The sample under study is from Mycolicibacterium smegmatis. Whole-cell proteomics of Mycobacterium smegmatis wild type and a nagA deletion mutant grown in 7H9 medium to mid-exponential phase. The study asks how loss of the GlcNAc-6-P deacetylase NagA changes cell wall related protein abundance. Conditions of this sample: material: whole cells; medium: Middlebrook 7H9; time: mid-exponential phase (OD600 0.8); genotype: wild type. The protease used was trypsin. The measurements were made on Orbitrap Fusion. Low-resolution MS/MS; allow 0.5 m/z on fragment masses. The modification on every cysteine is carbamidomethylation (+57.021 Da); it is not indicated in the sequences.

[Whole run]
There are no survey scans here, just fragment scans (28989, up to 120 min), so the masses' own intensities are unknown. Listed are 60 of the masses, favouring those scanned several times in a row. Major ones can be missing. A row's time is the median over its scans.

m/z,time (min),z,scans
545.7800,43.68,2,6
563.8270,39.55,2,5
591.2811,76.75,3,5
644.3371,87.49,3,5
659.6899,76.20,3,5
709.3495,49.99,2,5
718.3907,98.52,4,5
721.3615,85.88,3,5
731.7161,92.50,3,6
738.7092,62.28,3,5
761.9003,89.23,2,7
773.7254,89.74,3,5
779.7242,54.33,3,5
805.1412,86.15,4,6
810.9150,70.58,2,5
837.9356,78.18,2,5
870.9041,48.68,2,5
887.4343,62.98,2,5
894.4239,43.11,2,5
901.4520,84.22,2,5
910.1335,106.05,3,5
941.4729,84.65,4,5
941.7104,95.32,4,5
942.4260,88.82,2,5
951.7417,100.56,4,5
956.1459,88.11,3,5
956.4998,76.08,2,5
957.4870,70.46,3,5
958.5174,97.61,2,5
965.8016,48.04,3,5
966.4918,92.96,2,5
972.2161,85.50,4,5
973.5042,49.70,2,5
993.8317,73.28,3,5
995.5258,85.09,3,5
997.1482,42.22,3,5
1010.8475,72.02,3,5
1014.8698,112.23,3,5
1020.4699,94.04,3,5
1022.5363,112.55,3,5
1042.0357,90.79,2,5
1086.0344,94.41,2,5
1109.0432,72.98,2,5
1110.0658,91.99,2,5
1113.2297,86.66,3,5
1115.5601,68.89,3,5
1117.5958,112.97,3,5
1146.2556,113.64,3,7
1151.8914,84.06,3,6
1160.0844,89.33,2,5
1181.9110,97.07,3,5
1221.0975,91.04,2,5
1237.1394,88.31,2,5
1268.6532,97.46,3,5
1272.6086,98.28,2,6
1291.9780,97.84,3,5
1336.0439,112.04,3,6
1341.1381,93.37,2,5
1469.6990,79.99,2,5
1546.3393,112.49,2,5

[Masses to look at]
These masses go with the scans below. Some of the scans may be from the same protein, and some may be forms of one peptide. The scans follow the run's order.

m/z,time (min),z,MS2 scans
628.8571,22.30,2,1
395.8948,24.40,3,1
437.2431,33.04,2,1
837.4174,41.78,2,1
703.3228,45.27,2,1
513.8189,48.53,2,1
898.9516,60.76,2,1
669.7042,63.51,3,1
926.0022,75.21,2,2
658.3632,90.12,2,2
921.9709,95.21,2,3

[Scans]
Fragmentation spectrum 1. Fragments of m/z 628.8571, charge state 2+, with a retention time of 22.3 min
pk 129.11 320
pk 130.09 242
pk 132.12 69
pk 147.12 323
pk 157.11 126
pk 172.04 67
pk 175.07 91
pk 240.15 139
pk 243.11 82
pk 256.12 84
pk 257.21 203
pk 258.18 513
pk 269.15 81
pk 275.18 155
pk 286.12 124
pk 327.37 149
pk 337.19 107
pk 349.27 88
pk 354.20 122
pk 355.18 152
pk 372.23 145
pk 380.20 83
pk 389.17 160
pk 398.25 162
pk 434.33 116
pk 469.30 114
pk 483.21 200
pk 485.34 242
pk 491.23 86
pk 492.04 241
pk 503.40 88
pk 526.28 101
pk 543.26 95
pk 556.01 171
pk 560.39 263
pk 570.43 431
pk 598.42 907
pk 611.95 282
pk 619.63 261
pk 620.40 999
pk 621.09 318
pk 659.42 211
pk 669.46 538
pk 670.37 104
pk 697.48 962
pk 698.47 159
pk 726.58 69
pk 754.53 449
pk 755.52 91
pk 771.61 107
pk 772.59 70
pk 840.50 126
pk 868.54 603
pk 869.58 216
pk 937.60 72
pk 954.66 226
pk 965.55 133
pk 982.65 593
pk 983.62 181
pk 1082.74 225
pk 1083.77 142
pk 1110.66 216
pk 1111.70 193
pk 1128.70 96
Annotated peaks: 129.11 is a1 or y1-H2O | 147.12 is y1 | 256.12 is b2 | 257.21 is y2-H2O | 258.18 is y2-NH3 | 275.18 is y2 | 327.37 is b3 | 372.23 is y3-NH3 | 380.20 is b4-H2O | 389.17 is y3 | 398.25 is b4 | 485.34 is b5 | 503.40 is y4 | 543.26 is y5-NH3 | 556.01 is b11(2+) | 560.39 is y5 | 598.42 is b6 | 659.42 is y6 | 697.48 is b7 | 698.47 is b7 M+1 | 726.58 is a8 | 754.53 is b8 | 755.52 is b8 M+1 | 868.54 is b9 | 869.58 is b9 M+1 | 965.55 is b10-NH3 | 982.65 is b10 | 1110.66 is b11
First choice: RVAASIVGNNQK, probability 99%
From: Enoyl-CoA hydratase, EchA16_2 (echA16, I7G714)

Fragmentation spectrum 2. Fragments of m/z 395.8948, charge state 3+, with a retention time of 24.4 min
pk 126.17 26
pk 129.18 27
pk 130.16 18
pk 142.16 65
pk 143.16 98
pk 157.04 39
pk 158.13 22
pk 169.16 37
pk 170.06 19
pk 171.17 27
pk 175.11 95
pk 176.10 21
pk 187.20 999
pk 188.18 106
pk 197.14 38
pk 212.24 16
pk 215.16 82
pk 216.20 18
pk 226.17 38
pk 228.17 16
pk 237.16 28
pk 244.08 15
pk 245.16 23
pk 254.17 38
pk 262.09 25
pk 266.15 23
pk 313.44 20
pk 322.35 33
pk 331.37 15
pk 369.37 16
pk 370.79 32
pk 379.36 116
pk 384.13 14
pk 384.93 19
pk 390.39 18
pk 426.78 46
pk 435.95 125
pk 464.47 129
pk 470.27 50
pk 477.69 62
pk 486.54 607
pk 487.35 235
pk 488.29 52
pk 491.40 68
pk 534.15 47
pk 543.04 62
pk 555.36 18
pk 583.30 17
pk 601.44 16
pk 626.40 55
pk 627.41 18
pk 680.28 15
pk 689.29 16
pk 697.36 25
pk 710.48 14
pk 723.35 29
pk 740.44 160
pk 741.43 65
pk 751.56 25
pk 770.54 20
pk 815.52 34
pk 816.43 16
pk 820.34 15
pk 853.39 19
Annotated peaks: 175.11 is y1 | 187.20 is a2 | 197.14 is b2-H2O | 215.16 is b2 | 245.16 is y2-NH3 | 262.09 is y2 | 322.35 is y5(2+) | 379.36 is y6(2+) | 435.95 is y7(2+) | 470.27 is y4-NH3 | 486.54 is y8(2+) | 740.44 is y6-NH3 | 741.43 is y6-NH3 M+1
First choice: TLTLNRPQSR, probability 99%
From: Enoyl-CoA hydratase, EchA16_2 (echA16, I7G714)

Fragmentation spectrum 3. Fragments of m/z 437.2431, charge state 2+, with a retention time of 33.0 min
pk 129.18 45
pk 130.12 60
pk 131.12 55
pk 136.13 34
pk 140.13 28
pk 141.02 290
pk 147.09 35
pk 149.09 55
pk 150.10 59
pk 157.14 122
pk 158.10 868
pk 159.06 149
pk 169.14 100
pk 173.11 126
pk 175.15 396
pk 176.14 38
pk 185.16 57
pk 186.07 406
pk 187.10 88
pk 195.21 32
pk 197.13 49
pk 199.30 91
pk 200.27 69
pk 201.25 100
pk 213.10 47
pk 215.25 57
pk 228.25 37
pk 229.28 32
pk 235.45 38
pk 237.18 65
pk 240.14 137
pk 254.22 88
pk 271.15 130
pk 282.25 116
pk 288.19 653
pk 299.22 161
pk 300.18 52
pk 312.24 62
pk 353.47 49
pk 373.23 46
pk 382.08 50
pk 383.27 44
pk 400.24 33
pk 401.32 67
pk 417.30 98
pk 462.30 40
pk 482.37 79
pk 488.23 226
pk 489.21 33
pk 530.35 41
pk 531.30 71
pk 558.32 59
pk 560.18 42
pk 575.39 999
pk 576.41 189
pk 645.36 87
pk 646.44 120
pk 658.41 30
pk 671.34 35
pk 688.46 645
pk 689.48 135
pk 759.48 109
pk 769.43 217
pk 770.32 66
Annotated peaks: 157.14 is y1-H2O | 158.10 is a2 | 169.14 is b2-NH3 | 175.15 is y1 | 186.07 is b2 | 271.15 is a3 or y2-NH3 | 282.25 is b3-NH3 | 288.19 is y2 | 299.22 is b3 | 400.24 is y3-NH3 | 417.30 is y3 | 488.23 is y4 | 489.21 is y4 M+1 | 575.39 is y5 | 576.41 is y5 M+1 | 688.46 is y6 | 689.48 is y6 M+1 | 759.48 is y7
First choice: NALSAELR, probability 99%
From: Enoyl-CoA hydratase, EchA16_2 (echA16, I7G714)

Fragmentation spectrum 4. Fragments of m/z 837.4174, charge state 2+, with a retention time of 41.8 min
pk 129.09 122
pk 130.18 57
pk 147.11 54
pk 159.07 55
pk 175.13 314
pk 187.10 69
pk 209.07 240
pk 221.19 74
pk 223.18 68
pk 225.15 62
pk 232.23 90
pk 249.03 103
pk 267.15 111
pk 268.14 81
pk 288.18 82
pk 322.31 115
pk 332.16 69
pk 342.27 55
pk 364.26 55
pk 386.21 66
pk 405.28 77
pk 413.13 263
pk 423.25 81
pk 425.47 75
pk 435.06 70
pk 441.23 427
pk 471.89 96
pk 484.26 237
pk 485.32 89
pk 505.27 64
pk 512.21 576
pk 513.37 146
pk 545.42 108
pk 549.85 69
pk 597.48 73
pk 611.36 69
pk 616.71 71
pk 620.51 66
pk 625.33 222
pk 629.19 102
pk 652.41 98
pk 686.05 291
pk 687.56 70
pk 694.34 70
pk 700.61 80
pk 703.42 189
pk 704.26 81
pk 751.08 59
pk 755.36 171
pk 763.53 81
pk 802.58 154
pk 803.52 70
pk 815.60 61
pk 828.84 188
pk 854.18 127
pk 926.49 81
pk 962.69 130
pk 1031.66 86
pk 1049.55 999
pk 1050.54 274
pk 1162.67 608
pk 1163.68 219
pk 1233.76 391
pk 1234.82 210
Annotated peaks: 147.11 is a2 | 175.13 is y1 or b2 | 288.18 is y2 | 413.13 is a4 | 423.25 is b4-H2O | 441.23 is b4 | 484.26 is a5 | 512.21 is b5 | 513.37 is b5 M+1 | 545.42 is y5 | 597.48 is a6 | 625.33 is b6 | 686.05 is y13(2+) | 694.34 is b7-H2O | 703.42 is y7 | 704.26 is y7 M+1 | 802.58 is y8 | 803.52 is y8 M+1 | 962.69 is y9 | 1031.66 is y10-H2O | 1049.55 is y10 | 1050.54 is y10 M+1 | 1162.67 is y11 | 1163.68 is y11 M+1 | 1233.76 is y12 | 1234.82 is y12 M+1
First choice: SSEHAISCVSAGSILR, probability 99%
From: D-alanine--D-alanine ligase (ddl, A0QUZ7)

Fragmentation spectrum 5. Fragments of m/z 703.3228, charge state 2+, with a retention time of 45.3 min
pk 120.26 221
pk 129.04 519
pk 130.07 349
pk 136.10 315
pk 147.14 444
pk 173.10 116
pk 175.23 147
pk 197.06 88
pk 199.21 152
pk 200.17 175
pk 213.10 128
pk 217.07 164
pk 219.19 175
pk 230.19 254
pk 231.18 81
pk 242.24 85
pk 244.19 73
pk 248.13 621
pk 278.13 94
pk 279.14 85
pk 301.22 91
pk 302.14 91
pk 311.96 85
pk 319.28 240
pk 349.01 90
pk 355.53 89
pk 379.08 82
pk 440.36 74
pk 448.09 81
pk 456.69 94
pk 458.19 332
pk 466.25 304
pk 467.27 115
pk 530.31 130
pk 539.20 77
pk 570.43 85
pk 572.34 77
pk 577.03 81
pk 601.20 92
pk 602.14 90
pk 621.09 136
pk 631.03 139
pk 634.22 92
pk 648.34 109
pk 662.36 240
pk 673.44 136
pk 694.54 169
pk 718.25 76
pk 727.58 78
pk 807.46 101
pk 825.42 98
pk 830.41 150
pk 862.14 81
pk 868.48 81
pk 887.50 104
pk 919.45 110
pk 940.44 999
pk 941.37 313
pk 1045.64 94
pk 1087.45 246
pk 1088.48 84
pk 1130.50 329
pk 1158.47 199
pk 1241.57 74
Annotated peaks: 129.04 is y1-H2O | 136.10 is imm(Y) | 147.14 is y1 | 197.06 is b2-NH3 | 230.19 is y2-H2O | 248.13 is y2 | 301.22 is y3-H2O | 302.14 is y3-NH3 | 319.28 is y3 | 440.36 is b4-H2O | 458.19 is b4 | 466.25 is y4 | 467.27 is y4 M+1 | 662.36 is b6 | 694.54 is precursor-H2O(2+) | 825.42 is b7 | 940.44 is b8 | 941.37 is b8 M+1 | 1087.45 is b9 | 1088.48 is b9 M+1 | 1130.50 is a10 | 1158.47 is b10 | 1241.57 is b11-H2O
First choice: GREDGFYDFATK, probability 99%
From: D-alanine--D-alanine ligase (ddl, A0QUZ7)

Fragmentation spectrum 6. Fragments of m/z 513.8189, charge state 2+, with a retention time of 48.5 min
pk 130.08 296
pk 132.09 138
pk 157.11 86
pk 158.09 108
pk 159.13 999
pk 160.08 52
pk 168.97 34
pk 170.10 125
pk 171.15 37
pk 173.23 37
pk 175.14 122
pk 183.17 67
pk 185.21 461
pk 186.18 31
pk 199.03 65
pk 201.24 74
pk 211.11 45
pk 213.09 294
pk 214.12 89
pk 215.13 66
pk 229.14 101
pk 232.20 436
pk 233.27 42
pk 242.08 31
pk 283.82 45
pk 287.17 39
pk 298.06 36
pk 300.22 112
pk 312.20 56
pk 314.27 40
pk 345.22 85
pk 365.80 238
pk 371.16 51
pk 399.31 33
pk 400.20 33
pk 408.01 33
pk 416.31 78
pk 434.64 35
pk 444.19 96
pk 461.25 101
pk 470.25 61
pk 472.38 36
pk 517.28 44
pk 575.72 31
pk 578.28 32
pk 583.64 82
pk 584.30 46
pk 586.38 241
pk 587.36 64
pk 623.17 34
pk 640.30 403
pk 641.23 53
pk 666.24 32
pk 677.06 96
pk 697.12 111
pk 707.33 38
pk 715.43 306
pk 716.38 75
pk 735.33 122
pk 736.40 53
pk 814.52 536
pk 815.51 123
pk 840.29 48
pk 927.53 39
Annotated peaks: 157.11 is y1-H2O | 158.09 is y1-NH3 | 175.14 is y1 | 185.21 is a2 | 213.09 is b2 | 232.20 is y2 | 312.20 is b3 | 345.22 is y3 | 444.19 is y4 | 586.38 is y6 | 587.36 is y6 M+1 | 715.43 is y7 | 716.38 is y7 M+1 | 814.52 is y8 | 815.51 is y8 M+1 | 927.53 is y9
First choice: VIVEAAVIGR, probability 99%
From: D-alanine--D-alanine ligase (ddl, A0QUZ7)

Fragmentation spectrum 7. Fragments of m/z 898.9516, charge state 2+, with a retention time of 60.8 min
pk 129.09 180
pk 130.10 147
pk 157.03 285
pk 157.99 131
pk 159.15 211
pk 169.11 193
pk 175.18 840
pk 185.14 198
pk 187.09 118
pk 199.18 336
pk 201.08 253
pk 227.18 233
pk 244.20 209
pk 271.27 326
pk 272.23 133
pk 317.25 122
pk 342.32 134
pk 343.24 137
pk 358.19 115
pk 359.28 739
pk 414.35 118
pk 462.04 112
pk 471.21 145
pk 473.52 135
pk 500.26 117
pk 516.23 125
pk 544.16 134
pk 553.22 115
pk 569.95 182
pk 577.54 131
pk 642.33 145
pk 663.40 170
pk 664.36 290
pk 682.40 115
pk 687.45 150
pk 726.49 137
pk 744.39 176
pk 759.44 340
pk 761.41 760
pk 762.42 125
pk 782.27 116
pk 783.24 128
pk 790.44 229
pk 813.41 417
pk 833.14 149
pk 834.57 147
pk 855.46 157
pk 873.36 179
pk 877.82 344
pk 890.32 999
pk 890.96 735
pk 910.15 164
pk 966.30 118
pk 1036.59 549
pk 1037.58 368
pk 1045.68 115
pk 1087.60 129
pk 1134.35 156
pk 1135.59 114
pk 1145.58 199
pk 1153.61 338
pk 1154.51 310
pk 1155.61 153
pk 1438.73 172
Annotated peaks: 129.09 is a1 | 175.18 is y1 | 271.27 is b2-NH3 or y2-NH3 | 342.32 is y3-NH3 | 358.19 is b3-NH3 | 359.28 is y3 | 471.21 is b4-NH3 | 744.39 is b7-NH3 | 761.41 is b7 | 762.42 is b7 M+1 | 890.32 is precursor-H2O(2+) | 1036.59 is y9 | 1438.73 is b13
First choice: RMSLTGDYLSAQDALR, probability 90%
From: Enoyl-CoA hydratase, EchA16_2 (echA16, I7G714)

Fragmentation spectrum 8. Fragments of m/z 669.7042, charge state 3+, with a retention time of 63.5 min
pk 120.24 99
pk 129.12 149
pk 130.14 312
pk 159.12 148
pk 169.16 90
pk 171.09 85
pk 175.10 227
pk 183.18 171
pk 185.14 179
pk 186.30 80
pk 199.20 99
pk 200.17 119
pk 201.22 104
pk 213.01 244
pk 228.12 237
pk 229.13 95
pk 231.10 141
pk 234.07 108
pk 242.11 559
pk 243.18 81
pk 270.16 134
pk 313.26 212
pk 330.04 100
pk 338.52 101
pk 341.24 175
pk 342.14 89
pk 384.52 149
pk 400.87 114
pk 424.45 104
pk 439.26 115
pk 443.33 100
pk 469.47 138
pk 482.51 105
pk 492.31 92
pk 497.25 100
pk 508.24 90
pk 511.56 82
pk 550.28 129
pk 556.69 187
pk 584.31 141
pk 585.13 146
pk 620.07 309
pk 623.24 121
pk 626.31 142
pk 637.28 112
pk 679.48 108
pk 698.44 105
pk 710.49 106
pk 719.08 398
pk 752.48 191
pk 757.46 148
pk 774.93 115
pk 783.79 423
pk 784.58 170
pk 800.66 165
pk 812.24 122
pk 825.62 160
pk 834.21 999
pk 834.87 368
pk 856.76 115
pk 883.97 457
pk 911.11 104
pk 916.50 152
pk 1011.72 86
Annotated peaks: 129.12 is b2 | 175.10 is y1 | 242.11 is b3 | 313.26 is y2-H2O or a4 | 341.24 is b4 | 400.87 is y7(2+) | 584.31 is y10(2+) | 620.07 is y11(2+) | 719.08 is y13(2+) | 783.79 is y14(2+) | 800.66 is y7 | 834.21 is y15(2+) | 883.97 is y16(2+)
First choice: AGLVTEVVAHDDLLTAARR, probability 99%
From: Enoyl-CoA hydratase, EchA16_2 (echA16, I7G714)

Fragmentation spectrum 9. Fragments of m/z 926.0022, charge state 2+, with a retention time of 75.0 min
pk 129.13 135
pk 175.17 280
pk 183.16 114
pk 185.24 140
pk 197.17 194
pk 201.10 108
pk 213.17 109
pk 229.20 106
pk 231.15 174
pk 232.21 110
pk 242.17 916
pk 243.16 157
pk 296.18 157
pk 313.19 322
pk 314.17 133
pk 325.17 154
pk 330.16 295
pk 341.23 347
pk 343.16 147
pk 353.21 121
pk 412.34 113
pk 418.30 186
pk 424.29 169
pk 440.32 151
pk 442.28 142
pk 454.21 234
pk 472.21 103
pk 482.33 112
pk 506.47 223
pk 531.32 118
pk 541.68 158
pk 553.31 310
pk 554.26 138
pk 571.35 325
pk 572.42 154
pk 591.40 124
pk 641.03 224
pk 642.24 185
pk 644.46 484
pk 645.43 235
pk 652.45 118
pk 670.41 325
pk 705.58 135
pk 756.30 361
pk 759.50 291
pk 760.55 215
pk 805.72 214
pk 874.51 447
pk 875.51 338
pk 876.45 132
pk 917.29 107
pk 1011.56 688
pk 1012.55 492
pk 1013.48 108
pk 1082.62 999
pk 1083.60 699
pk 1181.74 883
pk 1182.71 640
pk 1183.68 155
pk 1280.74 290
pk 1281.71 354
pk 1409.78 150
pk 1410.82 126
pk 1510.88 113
Relative to scan 8, this peptide measures about 156.10 Da lighter. Shared peaks include that scan's b2, b3, b4 and y1. Moved by the same mass, divided by the ion's charge: scan 8's y7 to 644.46 (y6 here), y10(2+) to 506.47 (y9(2+) here), y13(2+) to 641.03 (y12(2+) here), y14(2+) to 705.58 (y13(2+) here), y15(2+) to 756.30 (y14(2+) here).
Annotated peaks: 129.13 is b2 | 175.17 is y1 | 229.20 is y2-NH3 | 242.17 is b3 | 341.23 is b4 | 418.30 is y4 | 424.29 is b5-H2O | 442.28 is b5 | 506.47 is y9(2+) | 531.32 is y5 | 553.31 is b6-H2O | 554.26 is b6-H2O M+1 | 571.35 is b6 | 572.42 is b6 M+1 | 591.40 is y11(2+) | 641.03 is y12(2+) | 644.46 is y6 | 645.43 is y6 M+1 | 652.45 is b7-H2O | 670.41 is b7 | 705.58 is y13(2+) | 756.30 is y14(2+) | 759.50 is y7 | 805.72 is y15(2+) | 874.51 is y8 | 917.29 is precursor-H2O(2+) | 1011.56 is y9 | 1012.55 is y9 M+1 | 1082.62 is y10 | 1083.60 is y10 M+1 | 1181.74 is y11 | 1182.71 is y11 M+1 | 1280.74 is y12 | 1409.78 is y13 | 1410.82 is y13 M+1 | 1510.88 is y14
First choice: AGLVTEVVAHDDLLTAAR, probability 99%
From: Enoyl-CoA hydratase, EchA16_2 (echA16, I7G714)

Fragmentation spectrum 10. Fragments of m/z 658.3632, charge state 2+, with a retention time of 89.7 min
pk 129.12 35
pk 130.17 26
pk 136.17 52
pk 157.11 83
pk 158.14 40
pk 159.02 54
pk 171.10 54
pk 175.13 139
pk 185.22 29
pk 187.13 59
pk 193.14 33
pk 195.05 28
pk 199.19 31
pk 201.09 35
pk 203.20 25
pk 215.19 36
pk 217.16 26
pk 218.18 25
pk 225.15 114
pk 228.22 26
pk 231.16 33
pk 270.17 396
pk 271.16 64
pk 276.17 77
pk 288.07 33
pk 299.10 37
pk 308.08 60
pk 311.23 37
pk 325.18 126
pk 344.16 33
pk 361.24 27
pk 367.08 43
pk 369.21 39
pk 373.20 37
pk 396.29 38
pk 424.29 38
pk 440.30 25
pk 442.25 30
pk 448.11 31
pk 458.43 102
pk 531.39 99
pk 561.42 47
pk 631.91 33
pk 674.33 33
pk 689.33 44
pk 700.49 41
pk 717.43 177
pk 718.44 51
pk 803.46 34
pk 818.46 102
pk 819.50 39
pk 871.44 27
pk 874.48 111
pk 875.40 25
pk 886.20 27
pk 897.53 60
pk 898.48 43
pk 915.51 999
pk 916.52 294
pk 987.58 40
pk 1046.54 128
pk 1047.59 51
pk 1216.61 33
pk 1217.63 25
Annotated peaks: 129.12 is a2 | 157.11 is b2 | 159.02 is imm(W) | 175.13 is y1 | 270.17 is b3 | 344.16 is y3-NH3 | 361.24 is y3 | 373.20 is a4 | 458.43 is y8(2+) | 531.39 is y5 | 717.43 is y6 | 718.44 is y6 M+1 | 818.46 is y7 | 819.50 is y7 M+1 | 897.53 is y8-H2O | 915.51 is y8 | 916.52 is y8 M+1 | 1046.54 is y9 | 1047.59 is y9 M+1 | 1216.61 is y11 | 1217.63 is y11 M+1
First choice: VGLMPTWGLSVR, probability 99%
From: Enoyl-CoA hydratase, EchA16_2 (echA16, I7G714)

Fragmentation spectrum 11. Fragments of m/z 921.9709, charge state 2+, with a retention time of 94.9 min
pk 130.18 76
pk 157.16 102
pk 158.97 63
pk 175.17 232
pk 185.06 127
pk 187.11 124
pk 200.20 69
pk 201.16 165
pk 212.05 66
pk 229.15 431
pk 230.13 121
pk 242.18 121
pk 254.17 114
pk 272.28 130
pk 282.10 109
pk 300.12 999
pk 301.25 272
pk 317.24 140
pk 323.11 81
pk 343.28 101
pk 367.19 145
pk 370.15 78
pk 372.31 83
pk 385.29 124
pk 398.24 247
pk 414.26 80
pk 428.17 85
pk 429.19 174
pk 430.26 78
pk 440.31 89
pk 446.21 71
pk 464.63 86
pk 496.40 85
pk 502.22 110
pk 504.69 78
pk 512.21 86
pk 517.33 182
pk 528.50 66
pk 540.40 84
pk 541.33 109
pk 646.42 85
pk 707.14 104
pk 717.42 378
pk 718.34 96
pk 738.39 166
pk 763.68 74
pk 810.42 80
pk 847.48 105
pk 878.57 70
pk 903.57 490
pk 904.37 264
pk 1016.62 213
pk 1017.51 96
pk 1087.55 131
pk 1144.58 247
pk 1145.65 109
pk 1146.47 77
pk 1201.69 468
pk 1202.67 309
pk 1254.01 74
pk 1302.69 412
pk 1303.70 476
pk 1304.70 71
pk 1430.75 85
Annotated peaks: 157.16 is y1-H2O | 175.17 is y1 | 201.16 is a2 | 212.05 is b2-NH3 | 229.15 is b2 | 272.28 is a3 | 282.10 is b3-H2O | 300.12 is b3 | 317.24 is y3 | 385.29 is a4 | 428.17 is y4-H2O | 429.19 is y4-NH3 | 446.21 is y4 | 517.33 is y5 | 541.33 is b5 | 646.42 is y6 | 717.42 is y7 | 718.34 is y7 M+1 | 738.39 is b8-H2O | 763.68 is y15-H2O(2+) | 810.42 is b9-NH3 | 903.57 is y8 | 904.37 is y8 M+1 | 1016.62 is y9 | 1017.51 is y9 M+1 | 1087.55 is y10 | 1144.58 is y11 | 1145.65 is y11 M+1 | 1201.69 is y12 | 1202.67 is y12 M+1 | 1302.69 is y13 | 1430.75 is y14
First choice: IDALQTGGALWAEAEAAR, probability 99%
From: Enoyl-CoA hydratase, EchA16_2 (echA16, I7G714)

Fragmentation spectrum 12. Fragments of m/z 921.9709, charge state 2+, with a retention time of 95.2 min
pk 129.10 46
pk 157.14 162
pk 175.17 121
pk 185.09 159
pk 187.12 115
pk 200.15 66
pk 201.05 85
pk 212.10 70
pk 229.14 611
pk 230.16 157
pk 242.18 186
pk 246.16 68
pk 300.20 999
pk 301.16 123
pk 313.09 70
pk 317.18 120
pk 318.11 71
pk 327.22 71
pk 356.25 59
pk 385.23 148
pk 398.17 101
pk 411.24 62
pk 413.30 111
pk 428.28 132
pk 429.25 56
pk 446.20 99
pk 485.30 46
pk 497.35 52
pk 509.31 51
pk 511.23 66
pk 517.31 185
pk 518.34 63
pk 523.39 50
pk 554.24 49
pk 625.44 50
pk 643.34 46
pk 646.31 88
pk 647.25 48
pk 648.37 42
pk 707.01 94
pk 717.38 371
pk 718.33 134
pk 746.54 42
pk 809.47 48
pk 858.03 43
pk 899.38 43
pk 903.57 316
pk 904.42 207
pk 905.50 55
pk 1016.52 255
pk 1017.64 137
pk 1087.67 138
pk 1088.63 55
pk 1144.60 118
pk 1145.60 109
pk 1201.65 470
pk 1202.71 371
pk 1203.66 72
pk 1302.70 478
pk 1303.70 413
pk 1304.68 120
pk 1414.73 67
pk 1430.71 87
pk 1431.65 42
The same precursor as scan 11 and at about the same time. The peaks in common include scan 11's y7, y8, y9, y10, y11, y12, y13 and y14.
Annotated peaks: 157.14 is y1-H2O | 175.17 is y1 | 201.05 is a2 | 212.10 is b2-NH3 | 229.14 is b2 | 246.16 is y2 | 300.20 is b3 | 317.18 is y3 | 385.23 is a4 | 413.30 is b4 | 428.28 is y4-H2O | 446.20 is y4 | 517.31 is y5 | 518.34 is y5 M+1 | 523.39 is b5-H2O | 625.44 is b6-NH3 | 646.31 is y6 | 647.25 is y6 M+1 | 707.01 is y14-H2O(2+) | 717.38 is y7 | 718.33 is y7 M+1 | 809.47 is b9-H2O | 903.57 is y8 | 904.42 is y8 M+1 | 1016.52 is y9 | 1017.64 is y9 M+1 | 1087.67 is y10 | 1088.63 is y10 M+1 | 1144.60 is y11 | 1201.65 is y12 | 1202.71 is y12 M+1 | 1302.70 is y13 | 1303.70 is y13 M+1 | 1430.71 is y14 | 1431.65 is y14 M+1
First choice: IDALQTGGALWAEAEAAR, probability 99%
From: Enoyl-CoA hydratase, EchA16_2 (echA16, I7G714)

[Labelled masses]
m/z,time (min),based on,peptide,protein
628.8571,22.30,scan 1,RVAASIVGNNQK,echA16
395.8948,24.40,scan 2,TLTLNRPQSR,echA16
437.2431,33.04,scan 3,NALSAELR,echA16
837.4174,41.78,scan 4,SSEHAISCVSAGSILR,ddl
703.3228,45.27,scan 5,GREDGFYDFATK,ddl
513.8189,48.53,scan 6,VIVEAAVIGR,ddl
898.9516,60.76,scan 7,RMSLTGDYLSAQDALR,echA16
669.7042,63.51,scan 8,AGLVTEVVAHDDLLTAARR,echA16
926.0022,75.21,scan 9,AGLVTEVVAHDDLLTAAR,echA16
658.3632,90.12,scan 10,VGLMPTWGLSVR,echA16
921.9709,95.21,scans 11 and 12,IDALQTGGALWAEAEAAR,echA16

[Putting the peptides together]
- Scans 1, 2, 3, 7, 8, 9, 10, 11 and 12: 8 peptides of Enoyl-CoA hydratase, EchA16_2 (echA16, I7G714). These scans cover residues 20-37, 131-142, 154-199 and 211-228 of its 255 residues.
- Scans 4, 5 and 6: 3 peptides of D-alanine--D-alanine ligase (ddl, A0QUZ7). These scans cover residues 21-36, 227-236 and 265-276 of its 373 residues.